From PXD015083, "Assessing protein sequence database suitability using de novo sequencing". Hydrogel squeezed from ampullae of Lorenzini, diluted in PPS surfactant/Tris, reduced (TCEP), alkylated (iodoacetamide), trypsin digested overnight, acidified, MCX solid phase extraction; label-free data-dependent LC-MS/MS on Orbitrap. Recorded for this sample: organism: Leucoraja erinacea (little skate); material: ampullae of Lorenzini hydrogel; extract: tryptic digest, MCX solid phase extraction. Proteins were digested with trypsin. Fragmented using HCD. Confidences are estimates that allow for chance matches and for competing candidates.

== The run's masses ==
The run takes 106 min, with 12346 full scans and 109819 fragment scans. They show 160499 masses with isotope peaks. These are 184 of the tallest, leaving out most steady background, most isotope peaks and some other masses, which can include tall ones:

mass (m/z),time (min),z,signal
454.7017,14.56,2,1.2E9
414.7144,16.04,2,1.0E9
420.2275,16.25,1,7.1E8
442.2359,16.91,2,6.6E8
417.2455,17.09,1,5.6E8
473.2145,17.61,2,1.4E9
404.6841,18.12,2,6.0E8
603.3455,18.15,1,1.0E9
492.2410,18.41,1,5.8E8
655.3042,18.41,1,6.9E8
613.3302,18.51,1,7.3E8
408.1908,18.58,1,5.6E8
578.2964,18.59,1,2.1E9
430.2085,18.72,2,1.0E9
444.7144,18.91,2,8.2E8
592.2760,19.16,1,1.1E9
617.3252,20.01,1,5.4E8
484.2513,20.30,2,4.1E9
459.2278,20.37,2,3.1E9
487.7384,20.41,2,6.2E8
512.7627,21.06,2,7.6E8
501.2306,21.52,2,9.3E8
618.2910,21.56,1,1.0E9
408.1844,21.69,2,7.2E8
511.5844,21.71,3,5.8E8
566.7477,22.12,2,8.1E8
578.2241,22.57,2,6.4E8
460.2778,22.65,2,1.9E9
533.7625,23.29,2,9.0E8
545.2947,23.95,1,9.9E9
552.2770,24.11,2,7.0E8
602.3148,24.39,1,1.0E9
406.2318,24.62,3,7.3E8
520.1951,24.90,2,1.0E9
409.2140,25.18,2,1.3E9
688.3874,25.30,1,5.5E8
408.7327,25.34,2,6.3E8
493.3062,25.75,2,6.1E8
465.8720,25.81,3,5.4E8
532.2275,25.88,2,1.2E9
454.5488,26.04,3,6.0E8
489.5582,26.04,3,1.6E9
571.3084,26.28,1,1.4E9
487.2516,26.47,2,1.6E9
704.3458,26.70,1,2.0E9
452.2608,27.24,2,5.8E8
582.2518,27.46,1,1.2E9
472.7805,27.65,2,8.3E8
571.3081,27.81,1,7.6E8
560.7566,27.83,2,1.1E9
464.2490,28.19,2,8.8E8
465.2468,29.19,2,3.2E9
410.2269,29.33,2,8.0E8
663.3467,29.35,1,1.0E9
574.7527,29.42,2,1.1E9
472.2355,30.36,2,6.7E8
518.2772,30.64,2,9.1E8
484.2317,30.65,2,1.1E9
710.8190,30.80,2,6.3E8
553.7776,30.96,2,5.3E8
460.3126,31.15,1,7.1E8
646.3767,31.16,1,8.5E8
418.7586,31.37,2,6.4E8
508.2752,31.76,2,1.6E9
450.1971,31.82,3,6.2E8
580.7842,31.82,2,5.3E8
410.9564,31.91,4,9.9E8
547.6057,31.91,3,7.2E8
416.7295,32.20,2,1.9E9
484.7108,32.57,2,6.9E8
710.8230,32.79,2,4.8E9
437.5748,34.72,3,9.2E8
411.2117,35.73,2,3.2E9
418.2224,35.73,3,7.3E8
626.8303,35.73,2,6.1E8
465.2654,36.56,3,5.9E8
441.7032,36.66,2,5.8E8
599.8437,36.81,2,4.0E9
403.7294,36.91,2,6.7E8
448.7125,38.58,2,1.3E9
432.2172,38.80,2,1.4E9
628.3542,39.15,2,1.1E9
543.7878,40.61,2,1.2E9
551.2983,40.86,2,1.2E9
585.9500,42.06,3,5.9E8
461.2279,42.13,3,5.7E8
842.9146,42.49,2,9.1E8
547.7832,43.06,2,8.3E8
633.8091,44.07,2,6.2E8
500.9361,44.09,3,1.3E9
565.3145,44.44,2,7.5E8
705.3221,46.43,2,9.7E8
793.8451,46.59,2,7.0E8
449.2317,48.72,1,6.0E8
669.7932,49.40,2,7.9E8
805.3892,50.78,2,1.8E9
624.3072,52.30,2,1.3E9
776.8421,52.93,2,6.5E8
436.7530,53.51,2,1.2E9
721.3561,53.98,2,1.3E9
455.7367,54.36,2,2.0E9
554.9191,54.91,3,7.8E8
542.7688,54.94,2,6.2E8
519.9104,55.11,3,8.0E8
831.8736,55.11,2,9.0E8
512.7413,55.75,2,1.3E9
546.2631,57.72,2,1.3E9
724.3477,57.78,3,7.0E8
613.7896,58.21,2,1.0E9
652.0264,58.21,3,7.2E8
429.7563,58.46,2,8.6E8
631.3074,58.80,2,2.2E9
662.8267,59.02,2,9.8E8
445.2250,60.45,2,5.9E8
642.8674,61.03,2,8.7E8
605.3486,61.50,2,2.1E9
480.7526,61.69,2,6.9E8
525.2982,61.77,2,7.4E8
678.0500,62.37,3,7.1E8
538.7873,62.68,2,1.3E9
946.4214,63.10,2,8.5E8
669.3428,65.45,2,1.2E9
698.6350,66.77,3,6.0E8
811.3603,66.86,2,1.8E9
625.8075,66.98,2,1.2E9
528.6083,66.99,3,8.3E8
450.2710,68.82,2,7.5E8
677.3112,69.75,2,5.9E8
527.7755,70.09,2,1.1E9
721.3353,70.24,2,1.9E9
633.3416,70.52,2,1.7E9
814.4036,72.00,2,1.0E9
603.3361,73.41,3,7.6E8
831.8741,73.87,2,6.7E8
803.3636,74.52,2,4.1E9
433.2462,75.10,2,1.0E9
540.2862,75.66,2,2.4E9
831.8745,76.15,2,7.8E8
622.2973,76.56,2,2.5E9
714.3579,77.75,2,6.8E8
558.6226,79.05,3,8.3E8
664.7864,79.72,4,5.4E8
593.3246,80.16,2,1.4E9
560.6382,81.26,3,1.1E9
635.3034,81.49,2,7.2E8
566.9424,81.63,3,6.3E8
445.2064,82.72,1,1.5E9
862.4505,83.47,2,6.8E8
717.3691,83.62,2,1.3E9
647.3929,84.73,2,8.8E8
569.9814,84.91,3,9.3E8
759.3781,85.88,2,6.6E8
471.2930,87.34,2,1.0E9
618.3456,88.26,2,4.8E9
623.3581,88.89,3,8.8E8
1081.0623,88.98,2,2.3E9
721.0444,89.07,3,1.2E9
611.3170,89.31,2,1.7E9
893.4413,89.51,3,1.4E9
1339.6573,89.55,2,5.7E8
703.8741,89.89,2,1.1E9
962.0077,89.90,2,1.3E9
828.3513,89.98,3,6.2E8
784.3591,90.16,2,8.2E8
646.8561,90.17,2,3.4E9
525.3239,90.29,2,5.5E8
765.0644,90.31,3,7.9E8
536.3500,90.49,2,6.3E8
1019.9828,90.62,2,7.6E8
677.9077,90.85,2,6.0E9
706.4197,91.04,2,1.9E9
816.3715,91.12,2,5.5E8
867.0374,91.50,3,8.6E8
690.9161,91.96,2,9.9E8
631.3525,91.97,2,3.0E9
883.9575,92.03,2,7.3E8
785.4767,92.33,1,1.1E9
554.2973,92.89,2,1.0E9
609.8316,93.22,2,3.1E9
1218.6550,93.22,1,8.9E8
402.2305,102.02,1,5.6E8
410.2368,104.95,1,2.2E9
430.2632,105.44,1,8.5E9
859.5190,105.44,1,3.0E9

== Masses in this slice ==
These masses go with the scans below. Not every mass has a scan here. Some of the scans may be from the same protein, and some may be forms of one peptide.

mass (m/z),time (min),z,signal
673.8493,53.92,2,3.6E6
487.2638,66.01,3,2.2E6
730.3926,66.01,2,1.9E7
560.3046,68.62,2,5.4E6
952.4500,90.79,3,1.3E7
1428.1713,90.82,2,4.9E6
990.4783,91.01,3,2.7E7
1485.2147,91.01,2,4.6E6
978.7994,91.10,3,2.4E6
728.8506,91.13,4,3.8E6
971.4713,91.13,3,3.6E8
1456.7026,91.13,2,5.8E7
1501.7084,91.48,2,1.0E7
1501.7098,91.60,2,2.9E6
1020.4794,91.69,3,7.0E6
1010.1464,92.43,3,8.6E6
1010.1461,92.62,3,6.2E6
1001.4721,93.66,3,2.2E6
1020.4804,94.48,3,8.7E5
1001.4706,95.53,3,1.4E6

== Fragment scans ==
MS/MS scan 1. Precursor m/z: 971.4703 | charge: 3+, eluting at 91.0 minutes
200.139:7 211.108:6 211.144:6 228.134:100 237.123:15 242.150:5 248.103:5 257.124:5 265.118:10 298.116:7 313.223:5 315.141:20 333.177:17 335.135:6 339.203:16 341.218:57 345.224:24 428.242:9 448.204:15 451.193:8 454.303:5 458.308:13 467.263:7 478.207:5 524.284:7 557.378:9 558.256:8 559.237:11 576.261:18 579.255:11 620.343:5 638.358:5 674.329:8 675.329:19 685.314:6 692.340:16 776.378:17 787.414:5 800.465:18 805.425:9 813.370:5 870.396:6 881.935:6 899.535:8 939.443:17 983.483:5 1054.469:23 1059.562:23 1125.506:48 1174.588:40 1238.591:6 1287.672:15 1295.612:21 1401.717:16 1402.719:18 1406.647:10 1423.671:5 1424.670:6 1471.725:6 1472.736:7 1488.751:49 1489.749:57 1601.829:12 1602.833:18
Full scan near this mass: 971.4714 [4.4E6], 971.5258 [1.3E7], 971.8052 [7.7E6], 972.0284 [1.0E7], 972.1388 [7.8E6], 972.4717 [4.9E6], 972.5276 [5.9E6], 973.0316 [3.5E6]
Peptide candidates:
1) TYWQLLSGSDPLQQGIADYTVQDGEK: 0.99
Protein: Transcobalamin 1 (TCN1, A0A0B4UD87, Leucoraja erinaceus)
Peak annotations: 237.123: a2+ | 242.150: int GIA | 265.118: b2+ | 333.177: y3+ | 339.203: int PLQ | 448.204: y4+ | 451.193: b3+ | 467.263: int PLQQ | 478.207: int YWQ | 524.284: int PLQQG | 558.256: y5-H2O+ | 559.237: y5-NH3+ | 576.261: y5+ | 579.255: b4+ | 674.329: b5-H2O+ | 675.329: y6+ | 692.340: b5+ | 776.378: y7+ | 787.414: b6-H2O+ | 805.425: b6+ | 939.443: y8+ | 1054.469: y9+ | 1125.506: y10+ | 1238.591: y11+ | 1295.612: y12+ | 1406.647: y13-NH3+ | 1423.671: y13+ | 1424.670: y13+ isotope | 1471.725: b13-H2O+ | 1472.736: b13-H2O+ isotope

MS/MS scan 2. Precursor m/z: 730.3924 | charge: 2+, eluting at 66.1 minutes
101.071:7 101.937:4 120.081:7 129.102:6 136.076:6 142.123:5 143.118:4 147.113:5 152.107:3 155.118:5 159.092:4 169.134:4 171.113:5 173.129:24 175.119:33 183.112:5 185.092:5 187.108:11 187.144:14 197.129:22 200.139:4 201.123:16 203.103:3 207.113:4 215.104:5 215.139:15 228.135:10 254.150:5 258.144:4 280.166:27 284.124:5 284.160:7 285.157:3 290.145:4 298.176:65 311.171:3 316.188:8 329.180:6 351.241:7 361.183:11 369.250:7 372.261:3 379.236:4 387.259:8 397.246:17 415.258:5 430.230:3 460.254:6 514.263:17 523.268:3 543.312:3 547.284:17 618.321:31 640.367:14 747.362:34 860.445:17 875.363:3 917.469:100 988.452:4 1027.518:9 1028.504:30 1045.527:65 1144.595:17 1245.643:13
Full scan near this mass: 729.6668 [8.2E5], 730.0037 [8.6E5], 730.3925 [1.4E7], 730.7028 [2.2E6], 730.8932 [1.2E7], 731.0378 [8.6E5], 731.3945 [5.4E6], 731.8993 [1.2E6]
Peptide candidates:
1) LTTVQGLEASVADR: 0.99
Protein: Transcobalamin 1 (TCN1, A0A0B4UD87, Leucoraja erinaceus)
Peak annotations: 101.071: imm Q | 143.118: int GL-CO | 171.113: int GL | 173.129: int TV-CO | 175.119: y1+ | 183.112: int TV-H2O | 185.092: int TT-H2O | 187.108: int SV | 187.144: a2+ | 197.129: b2-H2O+ | 200.139: int VQ-CO | 201.123: int TV | 203.103: int TT | 215.139: b2+ | 228.135: int VQ | 258.144: int ASV | 285.157: int VQG | 290.145: y2+ | 298.176: b3-H2O+ | 311.171: int TVQ-H2O | 316.188: b3+ | 329.180: int TVQ | 361.183: y3+ | 387.259: a4+ | 397.246: b4-H2O+ | 415.258: b4+ | 430.230: int TTVQ | 460.254: y4+ | 514.263: y10-H2O++ | 523.268: y10++ | 543.312: b5+ | 547.284: y5+ | 618.321: y6+ | 747.362: y7+ | 860.445: y8+ | 917.469: y9+ | 1027.518: y10-H2O+ | 1028.504: y10-NH3+ | 1045.527: y10+ | 1144.595: y11+ | 1245.643: y12+

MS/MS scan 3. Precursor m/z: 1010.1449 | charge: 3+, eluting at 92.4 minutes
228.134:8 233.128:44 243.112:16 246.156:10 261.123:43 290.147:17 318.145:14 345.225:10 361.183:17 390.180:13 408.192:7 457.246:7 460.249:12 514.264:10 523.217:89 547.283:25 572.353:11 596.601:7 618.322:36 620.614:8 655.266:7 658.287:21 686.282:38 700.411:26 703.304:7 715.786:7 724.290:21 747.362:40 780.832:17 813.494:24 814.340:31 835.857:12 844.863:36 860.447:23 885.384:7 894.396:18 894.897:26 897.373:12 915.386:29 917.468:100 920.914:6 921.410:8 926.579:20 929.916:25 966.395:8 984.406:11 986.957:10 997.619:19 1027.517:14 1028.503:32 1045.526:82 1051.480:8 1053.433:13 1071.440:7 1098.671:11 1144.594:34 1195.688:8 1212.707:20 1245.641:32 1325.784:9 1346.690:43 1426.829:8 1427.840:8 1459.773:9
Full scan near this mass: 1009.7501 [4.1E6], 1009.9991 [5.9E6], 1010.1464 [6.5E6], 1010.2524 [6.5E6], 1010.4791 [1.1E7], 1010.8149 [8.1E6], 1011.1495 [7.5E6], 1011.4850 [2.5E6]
Against scan 2, this peptide measures about 1568.64 Da heavier. The peaks in common include that scan's y5+, y6+, y7+, y8+, y9+, y10+, y11+ and y12+.
Peptide candidates:
1) [Delta:H(2)C(2)]-FSFDYQTSSYGPYLTTVQGLEASVADR: 0.90
Protein: Transcobalamin 1 (TCN1, A0A0B4UD87, Leucoraja erinaceus)
Peak annotations: 228.134: int VQ | 233.128: a2+ | 243.112: b2-H2O+ | 261.123: b2+ | 290.147: y2+ | 318.145: int YGP | 361.183: y3+ | 390.180: b3-H2O+ | 408.192: b3+ | 460.249: y4+ | 514.264: y10-H2O++ | 523.217: b4+ | 547.283: y5+ | 618.322: y6+ | 658.287: a5+ | 686.282: b5+ | 747.362: y7+ | 814.340: b6+ | 860.447: y8+ | 897.373: b7-H2O+ | 915.386: b7+ | 917.468: y9+ | 984.406: b8-H2O+ | 1027.517: y10-H2O+ | 1028.503: y10-NH3+ | 1045.526: y10+ | 1071.440: b9-H2O+ | 1144.594: y11+ | 1245.641: y12+ | 1346.690: y13+ | 1459.773: y14+

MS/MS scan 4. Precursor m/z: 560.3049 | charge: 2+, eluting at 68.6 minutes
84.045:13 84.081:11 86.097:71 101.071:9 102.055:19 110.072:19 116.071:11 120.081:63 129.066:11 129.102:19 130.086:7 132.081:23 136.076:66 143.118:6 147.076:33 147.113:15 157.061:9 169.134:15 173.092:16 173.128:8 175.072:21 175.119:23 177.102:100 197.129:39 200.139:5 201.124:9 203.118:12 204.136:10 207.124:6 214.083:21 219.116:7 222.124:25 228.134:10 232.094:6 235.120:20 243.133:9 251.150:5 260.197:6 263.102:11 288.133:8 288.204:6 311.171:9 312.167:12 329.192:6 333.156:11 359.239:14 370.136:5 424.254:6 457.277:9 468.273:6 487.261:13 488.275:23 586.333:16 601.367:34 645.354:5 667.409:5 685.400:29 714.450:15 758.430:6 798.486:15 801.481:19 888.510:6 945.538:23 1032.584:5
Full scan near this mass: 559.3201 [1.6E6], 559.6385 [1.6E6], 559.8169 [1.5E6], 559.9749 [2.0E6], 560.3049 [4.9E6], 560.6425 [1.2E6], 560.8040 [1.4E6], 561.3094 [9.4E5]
Peptide candidates:
1) SSGSSLLEALR: 0.99
Protein: Transcobalamin 1 (TCN1, A0A0B4UD87, Leucoraja erinaceus)
Peak annotations: 84.045: imm E-H2O | 86.097: imm L/I | 102.055: imm E | 147.076: a2+ | 157.061: b2-H2O+ | 175.072: b2+ | 175.119: y1+ | 214.083: b3-H2O+ | 232.094: b3+ | 288.204: y2+ | 359.239: y3+ | 488.275: y4+ | 601.367: y5+ | 714.450: y6+ | 801.481: y7+ | 888.510: y8+ | 945.538: y9+ | 1032.584: y10+

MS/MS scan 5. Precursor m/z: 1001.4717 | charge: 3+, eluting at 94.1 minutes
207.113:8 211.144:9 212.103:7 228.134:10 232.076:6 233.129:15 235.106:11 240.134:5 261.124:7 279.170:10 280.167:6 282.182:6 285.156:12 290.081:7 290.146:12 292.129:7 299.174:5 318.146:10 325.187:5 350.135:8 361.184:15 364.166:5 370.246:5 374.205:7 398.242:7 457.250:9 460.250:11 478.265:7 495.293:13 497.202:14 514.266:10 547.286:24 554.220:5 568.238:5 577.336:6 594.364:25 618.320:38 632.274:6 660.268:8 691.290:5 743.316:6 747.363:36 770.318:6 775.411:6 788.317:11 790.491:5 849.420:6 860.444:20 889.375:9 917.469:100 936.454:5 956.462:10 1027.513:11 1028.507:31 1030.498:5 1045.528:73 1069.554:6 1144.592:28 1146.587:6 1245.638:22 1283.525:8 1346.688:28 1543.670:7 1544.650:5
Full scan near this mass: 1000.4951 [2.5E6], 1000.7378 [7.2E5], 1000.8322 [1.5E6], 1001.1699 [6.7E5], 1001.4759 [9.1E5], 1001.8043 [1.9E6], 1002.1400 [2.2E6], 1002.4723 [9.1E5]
Compared with scan 3, the neutral mass is about 26.02 Da lighter. The peaks in common include scan 3's y6+, y7+, y8+, y9+, y10+, y11+, y12+ and y13+. Moved by the same mass: scan 3's b2+ to 235.106, b4+ to 497.202, b5+ to 660.268, b6+ to 788.317, b7+ to 889.375.
Peptide candidates:
1) FSFDYQTSSYGPYLTTVQGLEASVADR: 0.99
Protein: Transcobalamin 1 (TCN1, A0A0B4UD87, Leucoraja erinaceus)
Peak annotations: 207.113: a2+ | 228.134: int VQ | 233.129: int PY-CO | 235.106: b2+ | 261.124: int PY | 285.156: int VQG | 290.146: y2+ | 292.129: int YQ | 299.174: int QGL | 318.146: int YGP | 350.135: int SFD | 361.184: y3+ | 364.166: b3-H2O+ | 374.205: int PYL | 398.242: int VQGL | 460.250: y4+ | 497.202: b4+ | 514.266: y10-H2O++ | 547.286: y5+ | 554.220: int FDYQ | 618.320: y6+ | 632.274: a5+ | 660.268: b5+ | 747.363: y7+ | 770.318: b6-H2O+ | 788.317: b6+ | 860.444: y8+ | 889.375: b7+ | 917.469: y9+ | 1027.513: y10-H2O+ | 1028.507: y10-NH3+ | 1045.528: y10+ | 1144.592: y11+ | 1245.638: y12+ | 1283.525: b11+ | 1346.688: y13+

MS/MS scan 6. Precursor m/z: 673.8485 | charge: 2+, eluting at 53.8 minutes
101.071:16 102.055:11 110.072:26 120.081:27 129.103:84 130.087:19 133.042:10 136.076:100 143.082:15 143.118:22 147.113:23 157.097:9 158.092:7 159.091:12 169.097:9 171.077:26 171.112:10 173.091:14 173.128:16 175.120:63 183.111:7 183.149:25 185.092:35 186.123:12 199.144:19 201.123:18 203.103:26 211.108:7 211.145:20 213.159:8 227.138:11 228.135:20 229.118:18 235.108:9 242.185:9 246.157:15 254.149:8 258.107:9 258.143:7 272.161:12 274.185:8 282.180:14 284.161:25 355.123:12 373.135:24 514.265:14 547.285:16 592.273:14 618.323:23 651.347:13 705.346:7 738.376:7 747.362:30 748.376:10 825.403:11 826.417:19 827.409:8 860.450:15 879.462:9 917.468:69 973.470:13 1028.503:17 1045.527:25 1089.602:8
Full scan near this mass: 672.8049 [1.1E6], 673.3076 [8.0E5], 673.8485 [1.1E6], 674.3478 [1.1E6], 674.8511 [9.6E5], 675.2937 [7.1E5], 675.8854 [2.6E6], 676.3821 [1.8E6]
Against scan 2, this peptide measures about 113.09 Da lighter. Recurring here: that scan's y1+, y5+, y6+, y7+, y8+, y9+ and y10+. Shifted by that mass: that scan's b3+ to 203.103 (b2+ here).
Peptide candidates:
1) TTVQGLEASVADR: 0.99
Protein: Transcobalamin 1 (TCN1, A0A0B4UD87, Leucoraja erinaceus)
Peak annotations: 101.071: imm Q | 102.055: imm E | 158.092: y1-NH3+ | 175.120: y1+ | 185.092: b2-H2O+ | 203.103: b2+ | 258.143: int ASV | 284.161: b3-H2O+ | 514.265: y10-H2O++ | 547.285: y5+ | 618.323: y6+ | 747.362: y7+ | 860.450: y8+ | 917.468: y9+ | 1028.503: y10-NH3+ | 1045.527: y10+

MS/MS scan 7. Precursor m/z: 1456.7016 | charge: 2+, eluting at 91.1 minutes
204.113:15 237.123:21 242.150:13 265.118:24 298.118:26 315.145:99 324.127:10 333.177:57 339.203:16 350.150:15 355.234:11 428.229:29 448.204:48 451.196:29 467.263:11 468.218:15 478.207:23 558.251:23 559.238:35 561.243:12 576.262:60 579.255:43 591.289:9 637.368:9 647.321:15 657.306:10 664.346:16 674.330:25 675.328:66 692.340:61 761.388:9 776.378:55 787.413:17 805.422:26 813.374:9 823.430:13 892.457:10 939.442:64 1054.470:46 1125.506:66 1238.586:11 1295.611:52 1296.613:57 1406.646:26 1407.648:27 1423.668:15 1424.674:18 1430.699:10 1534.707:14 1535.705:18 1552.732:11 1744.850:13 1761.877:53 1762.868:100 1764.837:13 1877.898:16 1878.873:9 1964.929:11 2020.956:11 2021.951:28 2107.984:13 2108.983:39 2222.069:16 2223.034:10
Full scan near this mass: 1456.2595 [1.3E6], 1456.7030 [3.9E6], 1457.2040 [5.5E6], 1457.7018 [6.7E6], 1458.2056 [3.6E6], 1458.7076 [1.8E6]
Same neutral mass as scan 1, in a different charge state and at about the same time. The peaks in common include that scan's y6+, y7+, y8+, y9+, y10+, y11+, y12+ and y13+.
Peptide candidates:
1) TYWQLLSGSDPLQQGIADYTVQDGEK: 0.99
Protein: Transcobalamin 1 (TCN1, A0A0B4UD87, Leucoraja erinaceus)
Peak annotations: 237.123: a2+ | 242.150: int QL | 265.118: b2+ | 315.145: int WQ | 333.177: y3+ | 339.203: int PLQ | 350.150: int YW | 355.234: int QLL | 428.229: int WQL | 448.204: y4+ | 451.196: b3+ | 467.263: int PLQQ | 478.207: int YWQ | 558.251: y5-H2O+ | 559.238: y5-NH3+ | 561.243: b4-H2O+ | 576.262: y5+ | 579.255: b4+ | 591.289: int YWQL | 637.368: int PLQQGI | 664.346: a5+ | 674.330: b5-H2O+ | 675.328: y6+ | 692.340: b5+ | 776.378: y7+ | 787.413: b6-H2O+ | 805.422: b6+ | 892.457: b7+ | 939.442: y8+ | 1054.470: y9+ | 1125.506: y10+ | 1238.586: y11+ | 1295.611: y12+ | 1296.613: y12+ isotope | 1406.646: y13-NH3+ | 1407.648: y13-NH3+ isotope | 1423.668: y13+ | 1424.674: y13+ isotope | 1534.707: y14-NH3+ | 1535.705: y14-NH3+ isotope | 1744.850: y16-NH3+ | 1761.877: y16+ | 1762.868: y16+ isotope | 2020.956: y19+ | 2107.984: y20+

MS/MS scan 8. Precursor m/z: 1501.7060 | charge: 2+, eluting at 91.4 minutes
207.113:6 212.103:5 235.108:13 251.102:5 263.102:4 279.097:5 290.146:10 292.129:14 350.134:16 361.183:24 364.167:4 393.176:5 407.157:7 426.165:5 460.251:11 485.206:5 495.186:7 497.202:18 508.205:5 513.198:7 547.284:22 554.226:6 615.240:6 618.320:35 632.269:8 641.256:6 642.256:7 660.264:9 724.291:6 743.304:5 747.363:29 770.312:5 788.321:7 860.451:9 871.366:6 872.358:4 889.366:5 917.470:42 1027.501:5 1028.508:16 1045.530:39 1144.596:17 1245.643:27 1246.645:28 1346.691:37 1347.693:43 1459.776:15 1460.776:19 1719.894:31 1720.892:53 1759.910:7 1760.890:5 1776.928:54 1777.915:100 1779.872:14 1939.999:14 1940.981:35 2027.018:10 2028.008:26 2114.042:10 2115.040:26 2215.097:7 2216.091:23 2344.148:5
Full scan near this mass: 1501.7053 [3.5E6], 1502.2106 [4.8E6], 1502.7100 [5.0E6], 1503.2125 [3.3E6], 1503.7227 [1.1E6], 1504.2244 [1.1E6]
Same neutral mass as scan 5, in a different charge state, but 3 min earlier. Recurring here: that scan's y6+, y7+, y8+, y9+, y10+, y11+, y12+ and y13+.
Peptide candidates:
1) FSFDYQTSSYGPYLTTVQGLEASVADR: 0.99
Protein: Transcobalamin 1 (TCN1, A0A0B4UD87, Leucoraja erinaceus)
Peak annotations: 207.113: a2+ | 235.108: b2+ | 251.102: int SY | 263.102: int FD | 279.097: int DY | 290.146: y2+ | 292.129: int YQ | 350.134: int SFD | 361.183: y3+ | 364.167: b3-H2O+ | 393.176: int YQT | 407.157: int DYQ | 426.165: int FDY | 460.251: y4+ | 497.202: b4+ | 508.205: int DYQT | 513.198: int SFDY | 547.284: y5+ | 554.226: int FDYQ | 618.320: y6+ | 632.269: a5+ | 642.256: b5-H2O+ | 660.264: b5+ | 747.363: y7+ | 770.312: b6-H2O+ | 788.321: b6+ | 860.451: y8+ | 871.366: b7-H2O+ | 889.366: b7+ | 917.470: y9+ | 1028.508: y10-NH3+ | 1045.530: y10+ | 1144.596: y11+ | 1245.643: y12+ | 1246.645: y12+ isotope | 1346.691: y13+ | 1347.693: y13+ isotope | 1459.776: y14+ | 1460.776: y14+ isotope | 1719.894: y16+ | 1720.892: y16+ isotope | 1776.928: y17+ | 2027.018: y19+ | 2114.042: y20+ | 2215.097: y21+

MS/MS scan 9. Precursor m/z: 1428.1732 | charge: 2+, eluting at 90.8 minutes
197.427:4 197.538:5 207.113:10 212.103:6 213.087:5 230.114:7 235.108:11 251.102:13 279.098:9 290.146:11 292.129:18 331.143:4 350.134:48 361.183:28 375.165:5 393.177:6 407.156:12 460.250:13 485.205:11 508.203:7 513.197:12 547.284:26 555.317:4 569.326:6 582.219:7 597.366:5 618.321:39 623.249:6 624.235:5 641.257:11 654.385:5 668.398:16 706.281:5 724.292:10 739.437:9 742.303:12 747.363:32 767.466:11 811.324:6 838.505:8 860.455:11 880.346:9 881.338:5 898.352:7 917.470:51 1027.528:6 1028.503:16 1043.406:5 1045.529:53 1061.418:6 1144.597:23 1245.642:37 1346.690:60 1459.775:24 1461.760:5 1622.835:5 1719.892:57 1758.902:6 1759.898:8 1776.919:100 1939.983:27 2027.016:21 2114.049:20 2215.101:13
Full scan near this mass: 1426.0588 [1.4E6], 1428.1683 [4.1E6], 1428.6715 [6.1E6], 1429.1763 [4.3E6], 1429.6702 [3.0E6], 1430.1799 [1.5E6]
Against scan 5, the neutral mass is about 147.06 Da lighter. The peaks in common include scan 5's y6+, y7+, y8+, y9+, y10+, y11+, y12+ and y13+. Shifted by that mass: that scan's b4+ to 350.134 (b3+ here), b5+ to 513.197 (b4+ here), b6+ to 641.257 (b5+ here), b7+ to 742.303 (b6+ here).
Peptide candidates:
1) SFDYQTSSYGPYLTTVQGLEASVADR: 0.99
Protein: Transcobalamin 1 (TCN1, A0A0B4UD87, Leucoraja erinaceus)
Peak annotations: 207.113: a2+ | 212.103: int QT-H2O | 230.114: int QT | 235.108: b2+ | 251.102: int SY | 279.098: int DY | 290.146: y2+ | 292.129: int YQ | 350.134: b3+ | 361.183: y3+ | 375.165: int YQT-H2O | 393.177: int YQT | 407.156: int DYQ | 460.250: y4+ | 485.205: a4+ | 508.203: int DYQT | 513.197: b4+ | 547.284: y5+ | 618.321: y6+ | 623.249: b5-H2O+ | 624.235: b5-NH3+ | 641.257: b5+ | 724.292: b6-H2O+ | 742.303: b6+ | 747.363: y7+ | 811.324: b7-H2O+ | 860.455: y8+ | 898.352: b8-H2O+ | 917.470: y9+ | 1028.503: y10-NH3+ | 1045.529: y10+ | 1061.418: b9-H2O+ | 1144.597: y11+ | 1245.642: y12+ | 1346.690: y13+ | 1459.775: y14+ | 1622.835: y15+ | 1719.892: y16+ | 1758.902: y17-H2O+ | 1759.898: y17-NH3+ | 1776.919: y17+ | 1939.983: y18+ | 2027.016: y19+ | 2114.049: y20+ | 2215.101: y21+

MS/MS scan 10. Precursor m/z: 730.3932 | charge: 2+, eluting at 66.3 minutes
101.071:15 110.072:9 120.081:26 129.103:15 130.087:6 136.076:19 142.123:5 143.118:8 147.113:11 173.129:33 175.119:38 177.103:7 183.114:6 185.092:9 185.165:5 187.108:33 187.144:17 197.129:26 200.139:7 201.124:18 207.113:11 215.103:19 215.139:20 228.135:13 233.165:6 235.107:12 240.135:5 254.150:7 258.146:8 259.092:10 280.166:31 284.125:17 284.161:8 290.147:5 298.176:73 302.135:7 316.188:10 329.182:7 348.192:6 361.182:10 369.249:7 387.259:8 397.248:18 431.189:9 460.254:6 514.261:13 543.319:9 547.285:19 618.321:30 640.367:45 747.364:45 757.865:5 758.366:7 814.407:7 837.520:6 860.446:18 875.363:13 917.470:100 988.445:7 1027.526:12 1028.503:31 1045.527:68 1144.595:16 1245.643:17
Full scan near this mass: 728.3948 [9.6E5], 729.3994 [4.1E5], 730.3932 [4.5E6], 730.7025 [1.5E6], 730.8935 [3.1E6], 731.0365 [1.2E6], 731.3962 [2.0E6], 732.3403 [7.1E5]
Same precursor as scan 2 and at about the same time. The peaks in common include scan 2's y5+, y6+, y7+, y8+, y9+, y10+, y11+ and y12+.
Peptide candidates:
1) LTTVQGLEASVADR: 0.99
Protein: Transcobalamin 1 (TCN1, A0A0B4UD87, Leucoraja erinaceus)
Peak annotations: 101.071: imm Q | 173.129: int TV-CO | 175.119: y1+ | 183.114: int TV-H2O | 187.108: int SV | 187.144: a2+ | 197.129: b2-H2O+ | 200.139: int VQ-CO | 201.124: int TV | 215.139: b2+ | 228.135: int VQ | 240.135: int ASV-H2O | 258.146: int ASV | 290.147: y2+ | 298.176: b3-H2O+ | 316.188: b3+ | 329.182: int TVQ | 361.182: y3+ | 397.248: b4-H2O+ | 460.254: y4+ | 514.261: y10-H2O++ | 543.319: b5+ | 547.285: y5+ | 618.321: y6+ | 747.364: y7+ | 860.446: y8+ | 917.470: y9+ | 1027.526: y10-H2O+ | 1028.503: y10-NH3+ | 1045.527: y10+ | 1144.595: y11+ | 1245.643: y12+

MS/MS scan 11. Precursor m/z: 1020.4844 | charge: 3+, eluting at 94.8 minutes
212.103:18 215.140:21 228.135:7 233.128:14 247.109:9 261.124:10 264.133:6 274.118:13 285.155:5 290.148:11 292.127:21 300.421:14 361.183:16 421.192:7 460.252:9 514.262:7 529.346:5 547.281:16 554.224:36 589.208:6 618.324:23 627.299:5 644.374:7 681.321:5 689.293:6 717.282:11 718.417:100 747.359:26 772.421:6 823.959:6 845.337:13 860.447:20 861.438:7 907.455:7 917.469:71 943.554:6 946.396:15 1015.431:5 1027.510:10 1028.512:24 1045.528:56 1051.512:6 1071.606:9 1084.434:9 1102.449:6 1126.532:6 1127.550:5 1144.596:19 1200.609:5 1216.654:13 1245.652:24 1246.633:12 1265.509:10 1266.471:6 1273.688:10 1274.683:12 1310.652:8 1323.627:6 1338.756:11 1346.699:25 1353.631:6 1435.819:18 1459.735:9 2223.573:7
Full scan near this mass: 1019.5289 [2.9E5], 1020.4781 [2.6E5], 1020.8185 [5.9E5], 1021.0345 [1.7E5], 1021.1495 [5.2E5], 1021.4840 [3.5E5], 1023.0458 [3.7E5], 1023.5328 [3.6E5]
Against scan 8, this peptide measures about 57.03 Da heavier. The peaks in common include that scan's y6+, y7+, y8+, y9+, y10+, y11+, y12+ and y13+. Shifted by that mass: scan 8's b4+ to 554.224, b5+ to 717.282, b6+ to 845.337, b7+ to 946.396.
Peptide candidates:
1) [Carbamidomethyl]-FSFDYQTSSYGPYLTTVQGLEASVADR: 0.75
Protein: Transcobalamin 1 (TCN1, A0A0B4UD87, Leucoraja erinaceus), if the peptide is right
Peak annotations: 215.140: int LT | 228.135: int VQ | 233.128: int PY-CO | 261.124: int PY | 264.133: a2+ | 274.118: b2-H2O+ | 285.155: int VQG | 290.148: y2+ | 292.127: b2+ | 361.183: y3+ | 421.192: b3-H2O+ | 460.252: y4+ | 514.262: y10-H2O++ | 547.281: y5+ | 554.224: b4+ | 618.324: y6+ | 689.293: a5+ | 717.282: b5+ | 747.359: y7+ | 845.337: b6+ | 860.447: y8+ | 917.469: y9+ | 946.396: b7+ | 1015.431: b8-H2O+ | 1027.510: y10-H2O+ | 1028.512: y10-NH3+ | 1045.528: y10+ | 1102.449: b9-H2O+ | 1127.550: y11-NH3+ | 1144.596: y11+ | 1245.652: y12+ | 1265.509: b10-H2O+ | 1266.471: b10-NH3+ | 1346.699: y13+

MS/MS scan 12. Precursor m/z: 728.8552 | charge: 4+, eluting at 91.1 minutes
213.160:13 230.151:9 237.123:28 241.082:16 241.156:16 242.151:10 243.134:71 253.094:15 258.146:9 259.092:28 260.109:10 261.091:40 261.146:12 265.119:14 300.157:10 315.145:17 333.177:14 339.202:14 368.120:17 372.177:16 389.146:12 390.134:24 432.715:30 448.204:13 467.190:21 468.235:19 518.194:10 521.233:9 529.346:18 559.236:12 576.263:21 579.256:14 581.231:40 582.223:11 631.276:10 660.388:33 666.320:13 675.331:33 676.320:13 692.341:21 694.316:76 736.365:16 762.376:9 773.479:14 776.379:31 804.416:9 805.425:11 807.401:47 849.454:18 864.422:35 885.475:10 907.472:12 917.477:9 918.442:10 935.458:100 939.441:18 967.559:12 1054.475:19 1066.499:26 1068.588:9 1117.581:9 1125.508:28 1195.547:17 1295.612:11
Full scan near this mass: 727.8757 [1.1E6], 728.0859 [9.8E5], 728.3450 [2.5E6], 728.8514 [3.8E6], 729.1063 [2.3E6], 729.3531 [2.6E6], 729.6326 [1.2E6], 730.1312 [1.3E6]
The same neutral mass as scan 1, in a different charge state and at about the same time. Recurring here: scan 1's y4+, y5+, y6+, y7+, y8+, y9+, y10+ and y12+.
Peptide candidates:
1) TYWQLLSGSDPLQQGIADYTVQDGEK: 0.99
Protein: Transcobalamin 1 (TCN1, A0A0B4UD87, Leucoraja erinaceus)
Peak annotations: 237.123: a2+ | 242.151: int GIA | 258.146: y2-H2O+ | 265.119: b2+ | 300.157: int IAD | 333.177: y3+ | 339.202: int PLQ | 448.204: y4+ | 559.236: y5-NH3+ | 576.263: y5+ | 579.256: b4+ | 675.331: y6+ | 692.341: b5+ | 776.379: y7+ | 805.425: b6+ | 939.441: y8+ | 1054.475: y9+ | 1125.508: y10+ | 1295.612: y12+

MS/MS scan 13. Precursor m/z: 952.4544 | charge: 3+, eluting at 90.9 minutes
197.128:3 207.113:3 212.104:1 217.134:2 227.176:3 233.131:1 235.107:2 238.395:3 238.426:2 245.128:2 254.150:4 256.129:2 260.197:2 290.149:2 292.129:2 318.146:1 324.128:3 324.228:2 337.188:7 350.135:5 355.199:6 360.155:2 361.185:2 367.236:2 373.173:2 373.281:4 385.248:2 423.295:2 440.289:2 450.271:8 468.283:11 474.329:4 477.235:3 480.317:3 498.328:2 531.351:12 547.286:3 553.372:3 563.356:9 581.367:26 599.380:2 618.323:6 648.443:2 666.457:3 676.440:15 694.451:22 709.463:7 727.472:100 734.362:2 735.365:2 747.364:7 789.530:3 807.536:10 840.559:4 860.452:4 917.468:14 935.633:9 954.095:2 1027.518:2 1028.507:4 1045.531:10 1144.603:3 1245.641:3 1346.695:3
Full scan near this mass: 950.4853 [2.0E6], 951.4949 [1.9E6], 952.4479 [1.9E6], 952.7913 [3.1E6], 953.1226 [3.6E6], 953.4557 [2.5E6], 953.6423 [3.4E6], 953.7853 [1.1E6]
Same neutral mass as scan 9, at another charge and at about the same time. The peaks in common include scan 9's y6+, y7+, y8+, y9+, y10+, y11+, y12+ and y13+.
Peptide candidates:
1) SFDYQTSSYGPYLTTVQGLEASVADR: 0.99
Protein: Transcobalamin 1 (TCN1, A0A0B4UD87, Leucoraja erinaceus)
Peak annotations: 207.113: a2+ | 235.107: b2+ | 290.149: y2+ | 350.135: b3+ | 361.185: y3+ | 547.286: y5+ | 618.323: y6+ | 747.364: y7+ | 860.452: y8+ | 917.468: y9+ | 1027.518: y10-H2O+ | 1028.507: y10-NH3+ | 1045.531: y10+ | 1144.603: y11+ | 1245.641: y12+ | 1346.695: y13+

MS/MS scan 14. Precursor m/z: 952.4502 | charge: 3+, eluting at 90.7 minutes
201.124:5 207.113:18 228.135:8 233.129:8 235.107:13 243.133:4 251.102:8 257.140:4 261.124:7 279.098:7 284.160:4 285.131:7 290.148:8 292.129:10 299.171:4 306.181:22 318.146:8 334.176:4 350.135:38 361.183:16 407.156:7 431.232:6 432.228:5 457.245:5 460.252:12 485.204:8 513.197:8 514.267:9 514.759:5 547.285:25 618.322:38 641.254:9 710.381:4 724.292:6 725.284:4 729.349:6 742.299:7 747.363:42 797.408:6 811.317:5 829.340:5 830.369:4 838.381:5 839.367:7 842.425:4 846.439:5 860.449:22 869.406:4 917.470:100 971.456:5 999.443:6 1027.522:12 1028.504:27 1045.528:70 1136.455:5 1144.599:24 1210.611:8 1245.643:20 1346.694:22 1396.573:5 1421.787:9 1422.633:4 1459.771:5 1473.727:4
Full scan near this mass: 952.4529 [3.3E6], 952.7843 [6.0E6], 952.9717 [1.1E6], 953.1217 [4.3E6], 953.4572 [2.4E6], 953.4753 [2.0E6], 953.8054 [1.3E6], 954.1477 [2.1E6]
Same neutral mass as scan 9, in a different charge state and at about the same time. Shared peaks include that scan's y7+, y8+, y9+, y10+, y11+, y12+, y13+ and y14+.
Peptide candidates:
1) SFDYQTSSYGPYLTTVQGLEASVADR: 0.99
Protein: Transcobalamin 1 (TCN1, A0A0B4UD87, Leucoraja erinaceus)
Peak annotations: 201.124: int TV | 207.113: a2+ | 228.135: int VQ | 233.129: int PY-CO | 235.107: b2+ | 243.133: int LE | 251.102: int SY | 261.124: int PY | 279.098: int DY | 290.148: y2+ | 292.129: int YQ | 299.171: int QGL | 318.146: int YGP | 350.135: b3+ | 361.183: y3+ | 407.156: int DYQ | 431.232: int GPYL | 460.252: y4+ | 485.204: a4+ | 513.197: b4+ | 514.267: y10-H2O++ | 514.759: y10-NH3++ | 547.285: y5+ | 618.322: y6+ | 641.254: b5+ | 724.292: b6-H2O+ | 725.284: b6-NH3+ | 729.349: y7-H2O+ | 742.299: b6+ | 747.363: y7+ | 829.340: b7+ | 860.449: y8+ | 917.470: y9+ | 1027.522: y10-H2O+ | 1028.504: y10-NH3+ | 1045.528: y10+ | 1136.455: b10+ | 1144.599: y11+ | 1245.643: y12+ | 1346.694: y13+ | 1396.573: b12+ | 1459.771: y14+

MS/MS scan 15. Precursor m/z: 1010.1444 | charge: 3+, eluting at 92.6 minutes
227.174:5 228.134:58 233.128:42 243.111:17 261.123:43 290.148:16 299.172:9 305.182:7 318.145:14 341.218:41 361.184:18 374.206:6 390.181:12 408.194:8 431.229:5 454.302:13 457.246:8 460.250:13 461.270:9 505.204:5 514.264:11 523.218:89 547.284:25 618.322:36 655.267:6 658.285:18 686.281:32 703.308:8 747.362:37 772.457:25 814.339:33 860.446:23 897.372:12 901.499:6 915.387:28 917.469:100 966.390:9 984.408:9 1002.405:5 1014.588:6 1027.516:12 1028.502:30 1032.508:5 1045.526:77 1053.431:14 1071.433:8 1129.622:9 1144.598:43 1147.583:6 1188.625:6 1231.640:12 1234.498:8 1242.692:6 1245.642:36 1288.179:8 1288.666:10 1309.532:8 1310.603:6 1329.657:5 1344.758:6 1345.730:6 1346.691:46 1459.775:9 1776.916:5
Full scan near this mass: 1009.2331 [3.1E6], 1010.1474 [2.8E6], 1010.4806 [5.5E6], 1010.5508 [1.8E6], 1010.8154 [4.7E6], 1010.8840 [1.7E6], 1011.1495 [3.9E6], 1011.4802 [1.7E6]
The same precursor as scan 3 and at about the same time. The peaks in common include scan 3's y7+, y8+, y9+, y10+, y11+, y12+, y13+ and y14+.
Peptide candidates:
1) [Delta:H(2)C(2)]-FSFDYQTSSYGPYLTTVQGLEASVADR: 0.85
Protein: Transcobalamin 1 (TCN1, A0A0B4UD87, Leucoraja erinaceus)
Peak annotations: 228.134: int VQ | 233.128: a2+ | 243.111: b2-H2O+ | 261.123: b2+ | 290.148: y2+ | 299.172: int QGL | 318.145: int YGP | 361.184: y3+ | 374.206: int PYL | 390.181: b3-H2O+ | 408.194: b3+ | 431.229: int GPYL | 460.250: y4+ | 505.204: b4-H2O+ | 514.264: y10-H2O++ | 523.218: b4+ | 547.284: y5+ | 618.322: y6+ | 658.285: a5+ | 686.281: b5+ | 747.362: y7+ | 814.339: b6+ | 860.446: y8+ | 897.372: b7-H2O+ | 915.387: b7+ | 917.469: y9+ | 984.408: b8-H2O+ | 1027.516: y10-H2O+ | 1028.502: y10-NH3+ | 1045.526: y10+ | 1071.433: b9-H2O+ | 1144.598: y11+ | 1234.498: b10-H2O+ | 1245.642: y12+ | 1309.532: b11+ | 1329.657: y13-NH3+ | 1346.691: y13+ | 1459.775: y14+ | 1776.916: y17+

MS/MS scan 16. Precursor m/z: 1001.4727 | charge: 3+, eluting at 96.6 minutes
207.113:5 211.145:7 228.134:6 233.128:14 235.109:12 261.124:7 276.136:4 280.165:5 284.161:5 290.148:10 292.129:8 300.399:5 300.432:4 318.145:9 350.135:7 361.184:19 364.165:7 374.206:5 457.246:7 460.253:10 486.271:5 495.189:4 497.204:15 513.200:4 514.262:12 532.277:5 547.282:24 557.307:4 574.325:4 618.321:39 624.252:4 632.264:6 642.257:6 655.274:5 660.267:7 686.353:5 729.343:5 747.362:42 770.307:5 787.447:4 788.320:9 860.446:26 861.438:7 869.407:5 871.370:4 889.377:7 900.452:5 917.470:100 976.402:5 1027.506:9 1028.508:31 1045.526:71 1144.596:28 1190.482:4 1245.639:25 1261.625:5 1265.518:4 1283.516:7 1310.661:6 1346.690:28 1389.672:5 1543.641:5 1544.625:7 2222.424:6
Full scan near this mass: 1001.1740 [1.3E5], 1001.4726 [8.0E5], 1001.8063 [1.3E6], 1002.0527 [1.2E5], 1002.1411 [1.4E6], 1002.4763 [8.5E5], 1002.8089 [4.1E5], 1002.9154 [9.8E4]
The same neutral mass as scan 8, in a different charge state, but 5 min later. Recurring here: scan 8's y6+, y7+, y8+, y9+, y10+, y11+, y12+ and y13+.
Peptide candidates:
1) FSFDYQTSSYGPYLTTVQGLEASVADR: 0.99
Protein: Transcobalamin 1 (TCN1, A0A0B4UD87, Leucoraja erinaceus)
Peak annotations: 207.113: a2+ | 228.134: int VQ | 233.128: int PY-CO | 235.109: b2+ | 261.124: int PY | 290.148: y2+ | 292.129: int YQ | 318.145: int YGP | 350.135: int SFD | 361.184: y3+ | 364.165: b3-H2O+ | 374.206: int PYL | 460.253: y4+ | 497.204: b4+ | 513.200: int SFDY | 514.262: y10-H2O++ | 547.282: y5+ | 618.321: y6+ | 642.257: b5-H2O+ | 660.267: b5+ | 729.343: y7-H2O+ | 747.362: y7+ | 770.307: b6-H2O+ | 788.320: b6+ | 860.446: y8+ | 871.370: b7-H2O+ | 889.377: b7+ | 900.452: y9-NH3+ | 917.470: y9+ | 976.402: b8+ | 1027.506: y10-H2O+ | 1028.508: y10-NH3+ | 1045.526: y10+ | 1144.596: y11+ | 1245.639: y12+ | 1265.518: b11-H2O+ | 1283.516: b11+ | 1346.690: y13+ | 1543.641: b13+

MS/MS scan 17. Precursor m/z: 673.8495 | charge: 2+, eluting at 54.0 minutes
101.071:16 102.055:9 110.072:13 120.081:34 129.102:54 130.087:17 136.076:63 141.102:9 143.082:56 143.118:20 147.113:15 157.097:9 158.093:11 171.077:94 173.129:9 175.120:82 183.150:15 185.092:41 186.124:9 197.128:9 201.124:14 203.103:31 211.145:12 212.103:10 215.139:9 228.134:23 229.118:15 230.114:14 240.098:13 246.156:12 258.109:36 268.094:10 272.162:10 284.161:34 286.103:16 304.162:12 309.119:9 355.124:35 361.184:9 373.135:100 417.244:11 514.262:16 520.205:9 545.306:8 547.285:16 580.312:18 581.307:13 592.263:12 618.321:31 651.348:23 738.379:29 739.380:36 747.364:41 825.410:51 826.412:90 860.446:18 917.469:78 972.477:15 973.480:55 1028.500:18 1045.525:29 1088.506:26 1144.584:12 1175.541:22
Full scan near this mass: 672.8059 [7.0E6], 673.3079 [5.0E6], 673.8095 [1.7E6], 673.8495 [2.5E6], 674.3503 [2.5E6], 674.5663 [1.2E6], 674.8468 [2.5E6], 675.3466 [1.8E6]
The same precursor as scan 6 and at about the same time. Recurring here: that scan's b2+, y1+, y5+, y6+, y7+, y8+, y9+ and y10+.
Peptide candidates:
1) TTVQGLEASVADR: 0.99
Protein: Transcobalamin 1 (TCN1, A0A0B4UD87, Leucoraja erinaceus)
Peak annotations: 101.071: imm Q | 102.055: imm E | 158.093: y1-NH3+ | 175.120: y1+ | 185.092: b2-H2O+ | 203.103: b2+ | 284.161: b3-H2O+ | 361.184: y3+ | 514.262: y10-H2O++ | 547.285: y5+ | 618.321: y6+ | 747.364: y7+ | 860.446: y8+ | 917.469: y9+ | 1028.500: y10-NH3+ | 1045.525: y10+ | 1144.584: y11+

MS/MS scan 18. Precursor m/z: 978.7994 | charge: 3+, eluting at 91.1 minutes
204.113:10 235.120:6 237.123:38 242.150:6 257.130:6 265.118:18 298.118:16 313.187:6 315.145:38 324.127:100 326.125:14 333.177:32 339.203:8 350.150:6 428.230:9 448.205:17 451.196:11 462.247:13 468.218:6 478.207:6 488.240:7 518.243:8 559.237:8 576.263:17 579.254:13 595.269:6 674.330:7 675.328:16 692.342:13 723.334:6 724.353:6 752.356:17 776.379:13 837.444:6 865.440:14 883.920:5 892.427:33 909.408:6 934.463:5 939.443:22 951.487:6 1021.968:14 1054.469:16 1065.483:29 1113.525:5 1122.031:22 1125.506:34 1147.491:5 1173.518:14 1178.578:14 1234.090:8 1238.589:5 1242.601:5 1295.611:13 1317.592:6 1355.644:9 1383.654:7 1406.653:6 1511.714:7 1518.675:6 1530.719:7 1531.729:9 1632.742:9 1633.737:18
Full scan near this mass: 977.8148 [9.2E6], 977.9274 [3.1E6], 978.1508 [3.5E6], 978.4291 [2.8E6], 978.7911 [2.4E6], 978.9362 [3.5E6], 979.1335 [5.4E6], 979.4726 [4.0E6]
Compared with scan 12, this peptide measures about 21.98 Da heavier. Shared peaks include scan 12's y4+, y5+, y6+, y7+, y8+, y9+, y10+ and y12+.
Peptide candidates:
1) TYWQLLSGSDPLQQGIADYTVQDGEK, carrying a sodium ion in place of a proton (+21.982 Da) at an undetermined site: 0.90
Protein: Transcobalamin 1 (TCN1, A0A0B4UD87, Leucoraja erinaceus)
Peak annotations: 237.123: a2+ | 242.150: int QL | 265.118: b2+ | 315.145: int WQ | 333.177: y3+ | 339.203: int PLQ | 350.150: int YW | 428.230: int WQL | 448.205: y4+ | 451.196: b3+ | 478.207: int YWQ | 559.237: y5-NH3+ | 576.263: y5+ | 579.254: b4+ | 674.330: b5-H2O+ | 675.328: y6+ | 692.342: b5+ | 776.379: y7+ | 939.443: y8+ | 1021.968: y19++ | 1054.469: y9+ | 1065.483: y20++ | 1122.031: y21++ | 1125.506: y10+ | 1173.518: b10+ | 1178.578: y22++ | 1234.090: y23-NH3++ | 1238.589: y11+ | 1242.601: y23++ | 1295.611: y12+ | 1383.654: b12+ | 1406.653: y13-NH3+ | 1511.714: b13+

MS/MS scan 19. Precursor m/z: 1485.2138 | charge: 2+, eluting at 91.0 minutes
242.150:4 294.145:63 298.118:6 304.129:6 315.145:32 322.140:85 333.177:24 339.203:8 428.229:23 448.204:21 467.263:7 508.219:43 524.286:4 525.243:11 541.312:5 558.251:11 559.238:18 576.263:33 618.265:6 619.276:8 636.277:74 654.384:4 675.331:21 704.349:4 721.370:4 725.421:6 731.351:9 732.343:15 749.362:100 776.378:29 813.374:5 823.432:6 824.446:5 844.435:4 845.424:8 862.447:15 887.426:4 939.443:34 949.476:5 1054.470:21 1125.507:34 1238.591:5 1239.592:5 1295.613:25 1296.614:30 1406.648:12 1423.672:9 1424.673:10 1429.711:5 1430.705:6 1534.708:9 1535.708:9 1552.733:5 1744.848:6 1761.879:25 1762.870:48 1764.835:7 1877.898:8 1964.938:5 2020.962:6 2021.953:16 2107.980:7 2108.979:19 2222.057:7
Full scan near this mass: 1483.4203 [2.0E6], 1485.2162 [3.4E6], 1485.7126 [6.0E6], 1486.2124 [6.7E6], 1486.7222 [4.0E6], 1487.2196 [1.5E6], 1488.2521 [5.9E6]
Relative to scan 12, the neutral mass is about 57.02 Da heavier. The peaks in common include scan 12's y4+, y5+, y6+, y7+, y8+, y9+, y10+ and y12+. Shifted by that mass: scan 12's b2+ to 322.140, b4+ to 636.277, b5+ to 749.362, b6+ to 862.447.
Peptide candidates:
1) [Carbamidomethyl]-TYWQLLSGSDPLQQGIADYTVQDGEK: 0.75
Protein: Transcobalamin 1 (TCN1, A0A0B4UD87, Leucoraja erinaceus), if the peptide is right
Peak annotations: 242.150: int QL | 294.145: a2+ | 304.129: b2-H2O+ | 315.145: int WQ | 322.140: b2+ | 333.177: y3+ | 339.203: int PLQ | 428.229: int WQL | 448.204: y4+ | 467.263: int PLQQ | 508.219: b3+ | 524.286: int PLQQG | 541.312: int WQLL | 558.251: y5-H2O+ | 559.238: y5-NH3+ | 576.263: y5+ | 618.265: b4-H2O+ | 636.277: b4+ | 675.331: y6+ | 721.370: a5+ | 731.351: b5-H2O+ | 749.362: b5+ | 776.378: y7+ | 844.435: b6-H2O+ | 845.424: b6-NH3+ | 862.447: b6+ | 939.443: y8+ | 949.476: b7+ | 1054.470: y9+ | 1125.507: y10+ | 1238.591: y11+ | 1239.592: y11+ isotope | 1295.613: y12+ | 1296.614: y12+ isotope | 1406.648: y13-NH3+ | 1423.672: y13+ | 1424.673: y13+ isotope | 1534.708: y14-NH3+ | 1535.708: y14-NH3+ isotope | 1744.848: y16-NH3+ | 1761.879: y16+ | 1762.870: y16+ isotope | 2020.962: y19+ | 2107.980: y20+

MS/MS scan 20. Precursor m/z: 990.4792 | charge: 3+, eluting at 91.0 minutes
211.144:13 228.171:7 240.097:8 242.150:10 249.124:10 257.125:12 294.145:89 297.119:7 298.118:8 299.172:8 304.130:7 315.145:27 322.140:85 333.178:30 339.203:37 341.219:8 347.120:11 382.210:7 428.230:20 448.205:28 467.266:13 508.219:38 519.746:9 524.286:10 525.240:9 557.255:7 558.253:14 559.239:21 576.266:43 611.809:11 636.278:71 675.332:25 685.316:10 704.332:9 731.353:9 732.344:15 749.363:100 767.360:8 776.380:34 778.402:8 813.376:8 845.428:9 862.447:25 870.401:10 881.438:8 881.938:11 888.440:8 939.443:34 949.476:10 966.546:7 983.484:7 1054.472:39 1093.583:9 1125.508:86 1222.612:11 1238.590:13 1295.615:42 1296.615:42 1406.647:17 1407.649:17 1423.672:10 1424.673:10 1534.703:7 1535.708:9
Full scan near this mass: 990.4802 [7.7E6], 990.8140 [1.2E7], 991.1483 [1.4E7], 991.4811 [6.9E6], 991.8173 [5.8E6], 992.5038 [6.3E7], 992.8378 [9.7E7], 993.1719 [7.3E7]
Against scan 12, this peptide measures about 57.02 Da heavier. The peaks in common include scan 12's y4+, y5+, y6+, y7+, y8+, y9+, y10+ and y12+. Moved by the same mass: that scan's b2+ to 322.140, b4+ to 636.278, b5+ to 749.363, b6+ to 862.447.
Peptide candidates:
1) [Carbamidomethyl]-TYWQLLSGSDPLQQGIADYTVQDGEK: 0.75
Protein: Transcobalamin 1 (TCN1, A0A0B4UD87, Leucoraja erinaceus), if the peptide is right
Peak annotations: 211.144: int PL | 242.150: int QL | 257.125: int QQ | 294.145: a2+ | 299.172: int QGI | 304.130: b2-H2O+ | 315.145: int WQ | 322.140: b2+ | 333.178: y3+ | 339.203: int PLQ | 347.120: int SGSD | 428.230: int WQL | 448.205: y4+ | 467.266: int PLQQ | 508.219: b3+ | 524.286: int PLQQG | 558.253: y5-H2O+ | 559.239: y5-NH3+ | 576.266: y5+ | 636.278: b4+ | 675.332: y6+ | 731.353: b5-H2O+ | 749.363: b5+ | 767.360: y14-H2O++ | 776.380: y7+ | 845.428: b6-NH3+ | 862.447: b6+ | 881.438: y16++ | 881.938: y16++ isotope | 939.443: y8+ | 949.476: b7+ | 1054.472: y9+ | 1125.508: y10+ | 1222.612: y23-H2O++ | 1238.590: y11+ | 1295.615: y12+ | 1296.615: y12+ isotope | 1406.647: y13-NH3+ | 1407.649: y13-NH3+ isotope | 1423.672: y13+ | 1424.673: y13+ isotope | 1534.703: y14-NH3+ | 1535.708: y14-NH3+ isotope

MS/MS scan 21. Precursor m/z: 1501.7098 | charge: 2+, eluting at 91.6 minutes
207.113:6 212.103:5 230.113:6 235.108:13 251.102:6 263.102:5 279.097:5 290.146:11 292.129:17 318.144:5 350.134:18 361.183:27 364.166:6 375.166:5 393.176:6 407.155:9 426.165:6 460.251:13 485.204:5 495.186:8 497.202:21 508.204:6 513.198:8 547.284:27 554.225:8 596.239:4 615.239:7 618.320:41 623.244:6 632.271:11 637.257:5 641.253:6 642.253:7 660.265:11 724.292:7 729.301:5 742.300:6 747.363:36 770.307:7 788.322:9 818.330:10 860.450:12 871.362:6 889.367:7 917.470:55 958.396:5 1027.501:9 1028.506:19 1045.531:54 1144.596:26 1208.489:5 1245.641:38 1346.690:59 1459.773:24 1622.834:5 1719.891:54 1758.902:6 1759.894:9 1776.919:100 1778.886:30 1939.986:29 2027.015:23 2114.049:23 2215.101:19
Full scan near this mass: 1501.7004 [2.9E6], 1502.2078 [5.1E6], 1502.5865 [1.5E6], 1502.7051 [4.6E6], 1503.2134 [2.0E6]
The same precursor as scan 8 and at about the same time. Shared peaks include that scan's y12+, y13+, y14+, y16+, y17+, y19+, y20+ and y21+.
Peptide candidates:
1) FSFDYQTSSYGPYLTTVQGLEASVADR: 0.99
Protein: Transcobalamin 1 (TCN1, A0A0B4UD87, Leucoraja erinaceus)
Peak annotations: 207.113: a2+ | 212.103: int QT-H2O | 230.113: int QT | 235.108: b2+ | 251.102: int SY | 263.102: int FD | 279.097: int DY | 290.146: y2+ | 292.129: int YQ | 318.144: int YGP | 350.134: int SFD | 361.183: y3+ | 364.166: b3-H2O+ | 375.166: int YQT-H2O | 393.176: int YQT | 407.155: int DYQ | 426.165: int FDY | 460.251: y4+ | 497.202: b4+ | 508.204: int DYQT | 513.198: int SFDY | 547.284: y5+ | 554.225: int FDYQ | 618.320: y6+ | 632.271: a5+ | 642.253: b5-H2O+ | 660.265: b5+ | 747.363: y7+ | 770.307: b6-H2O+ | 788.322: b6+ | 860.450: y8+ | 871.362: b7-H2O+ | 889.367: b7+ | 917.470: y9+ | 958.396: b8-H2O+ | 1028.506: y10-NH3+ | 1045.531: y10+ | 1144.596: y11+ | 1208.489: b10-H2O+ | 1245.641: y12+ | 1346.690: y13+ | 1459.773: y14+ | 1622.834: y15+ | 1719.891: y16+ | 1758.902: y17-H2O+ | 1759.894: y17-NH3+ | 1776.919: y17+ | 1939.986: y18+ | 2027.015: y19+ | 2114.049: y20+ | 2215.101: y21+

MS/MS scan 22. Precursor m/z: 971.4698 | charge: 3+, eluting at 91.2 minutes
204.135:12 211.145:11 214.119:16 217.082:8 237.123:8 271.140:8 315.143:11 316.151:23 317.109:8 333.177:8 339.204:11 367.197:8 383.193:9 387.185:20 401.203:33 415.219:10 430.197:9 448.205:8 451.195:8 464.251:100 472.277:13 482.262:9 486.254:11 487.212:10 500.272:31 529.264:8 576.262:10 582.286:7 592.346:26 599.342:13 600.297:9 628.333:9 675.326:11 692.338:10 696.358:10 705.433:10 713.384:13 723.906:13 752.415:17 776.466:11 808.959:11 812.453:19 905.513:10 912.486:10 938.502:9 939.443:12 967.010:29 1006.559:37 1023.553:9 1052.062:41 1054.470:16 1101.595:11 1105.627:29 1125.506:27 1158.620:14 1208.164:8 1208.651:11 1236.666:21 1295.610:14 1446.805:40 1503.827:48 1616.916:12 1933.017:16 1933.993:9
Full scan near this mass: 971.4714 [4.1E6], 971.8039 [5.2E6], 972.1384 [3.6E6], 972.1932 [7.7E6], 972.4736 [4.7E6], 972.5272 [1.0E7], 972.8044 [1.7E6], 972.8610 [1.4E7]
The same neutral mass as scan 7, in a different charge state and at about the same time. Shared peaks include scan 7's y3+, y4+, y5+, y6+, y8+, y9+, y10+ and y12+.
Peptide candidates:
1) TYWQLLSGSDPLQQGIADYTVQDGEK: 0.90
Protein: Transcobalamin 1 (TCN1, A0A0B4UD87, Leucoraja erinaceus)
Peak annotations: 237.123: a2+ | 316.151: y3-NH3+ | 333.177: y3+ | 430.197: y4-H2O+ | 448.205: y4+ | 451.195: b3+ | 576.262: y5+ | 675.326: y6+ | 692.338: b5+ | 939.443: y8+ | 1054.470: y9+ | 1125.506: y10+ | 1295.610: y12+

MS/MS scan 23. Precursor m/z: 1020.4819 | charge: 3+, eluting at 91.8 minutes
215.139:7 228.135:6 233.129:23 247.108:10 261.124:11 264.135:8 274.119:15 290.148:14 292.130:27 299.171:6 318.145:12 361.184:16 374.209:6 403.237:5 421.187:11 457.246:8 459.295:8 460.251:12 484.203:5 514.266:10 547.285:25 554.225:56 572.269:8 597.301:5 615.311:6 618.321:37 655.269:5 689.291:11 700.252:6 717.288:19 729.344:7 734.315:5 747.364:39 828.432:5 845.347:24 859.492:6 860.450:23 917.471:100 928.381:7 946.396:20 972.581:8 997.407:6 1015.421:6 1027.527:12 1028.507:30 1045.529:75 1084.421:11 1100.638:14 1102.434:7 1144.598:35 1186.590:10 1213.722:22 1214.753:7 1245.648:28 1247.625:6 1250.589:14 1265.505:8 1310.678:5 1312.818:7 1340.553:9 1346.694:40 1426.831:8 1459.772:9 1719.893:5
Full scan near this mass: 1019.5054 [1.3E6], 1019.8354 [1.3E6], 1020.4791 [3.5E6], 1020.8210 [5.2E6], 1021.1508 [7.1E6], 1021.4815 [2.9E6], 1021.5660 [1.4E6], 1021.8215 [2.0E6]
Compared with scan 21, the neutral mass is about 57.02 Da heavier. Shared peaks include that scan's y8+, y9+, y10+, y11+, y12+, y13+, y14+ and y16+. Moved by the same mass: scan 21's b2+ to 292.130, b4+ to 554.225, b5+ to 717.288, b6+ to 845.347, b7+ to 946.396.
Peptide candidates:
1) [Carbamidomethyl]-FSFDYQTSSYGPYLTTVQGLEASVADR: 0.75
Protein: Transcobalamin 1 (TCN1, A0A0B4UD87, Leucoraja erinaceus), if the peptide is right
Peak annotations: 215.139: int LT | 228.135: int VQ | 233.129: int PY-CO | 261.124: int PY | 264.135: a2+ | 274.119: b2-H2O+ | 290.148: y2+ | 292.130: b2+ | 299.171: int QGL | 318.145: int YGP | 361.184: y3+ | 374.209: int PYL | 421.187: b3-H2O+ | 460.251: y4+ | 514.266: y10-H2O++ | 547.285: y5+ | 554.225: b4+ | 618.321: y6+ | 689.291: a5+ | 717.288: b5+ | 747.364: y7+ | 845.347: b6+ | 860.450: y8+ | 917.471: y9+ | 928.381: b7-H2O+ | 946.396: b7+ | 1015.421: b8-H2O+ | 1027.527: y10-H2O+ | 1028.507: y10-NH3+ | 1045.529: y10+ | 1144.598: y11+ | 1245.648: y12+ | 1265.505: b10-H2O+ | 1340.553: b11+ | 1346.694: y13+ | 1459.772: y14+ | 1719.893: y16+

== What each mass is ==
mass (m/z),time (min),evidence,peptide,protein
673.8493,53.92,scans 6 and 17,TTVQGLEASVADR,TCN1
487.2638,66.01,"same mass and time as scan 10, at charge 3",LTTVQGLEASVADR,TCN1
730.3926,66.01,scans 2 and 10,LTTVQGLEASVADR,TCN1
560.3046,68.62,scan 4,SSGSSLLEALR,TCN1
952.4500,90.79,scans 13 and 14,SFDYQTSSYGPYLTTVQGLEASVADR,TCN1
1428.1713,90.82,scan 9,SFDYQTSSYGPYLTTVQGLEASVADR,TCN1
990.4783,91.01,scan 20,[Carbamidomethyl]-TYWQLLSGSDPLQQGIADYTVQDGEK (uncertain),"TCN1, if the peptide is right"
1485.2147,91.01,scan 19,[Carbamidomethyl]-TYWQLLSGSDPLQQGIADYTVQDGEK (uncertain),"TCN1, if the peptide is right"
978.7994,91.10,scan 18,"TYWQLLSGSDPLQQGIADYTVQDGEK and a sodium ion in place of a proton (+21.982 Da), position not fixed by the fragments",TCN1
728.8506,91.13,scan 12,TYWQLLSGSDPLQQGIADYTVQDGEK,TCN1
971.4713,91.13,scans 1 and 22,TYWQLLSGSDPLQQGIADYTVQDGEK,TCN1
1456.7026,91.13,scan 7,TYWQLLSGSDPLQQGIADYTVQDGEK,TCN1
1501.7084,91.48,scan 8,FSFDYQTSSYGPYLTTVQGLEASVADR,TCN1
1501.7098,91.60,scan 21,FSFDYQTSSYGPYLTTVQGLEASVADR,TCN1
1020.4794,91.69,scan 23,[Carbamidomethyl]-FSFDYQTSSYGPYLTTVQGLEASVADR (uncertain),"TCN1, if the peptide is right"
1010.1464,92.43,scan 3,[Delta:H(2)C(2)]-FSFDYQTSSYGPYLTTVQGLEASVADR,TCN1
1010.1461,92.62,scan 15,[Delta:H(2)C(2)]-FSFDYQTSSYGPYLTTVQGLEASVADR,TCN1
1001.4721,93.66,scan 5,FSFDYQTSSYGPYLTTVQGLEASVADR,TCN1
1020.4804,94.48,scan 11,[Carbamidomethyl]-FSFDYQTSSYGPYLTTVQGLEASVADR (uncertain),"TCN1, if the peptide is right"
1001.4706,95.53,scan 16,FSFDYQTSSYGPYLTTVQGLEASVADR,TCN1

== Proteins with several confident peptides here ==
- Scans 1, 2, 3, 4, 5, 6, 7, 8, 9, 10, 12, 13, 14, 15, 16, 17, 18, 21 and 22: 6 peptides of Transcobalamin 1 (TCN1, A0A0B4UD87, Leucoraja erinaceus). These scans cover residues 337-347 and 357-409 of its 417 residues. Scans 11, 19, 20 and 23 may belong here too.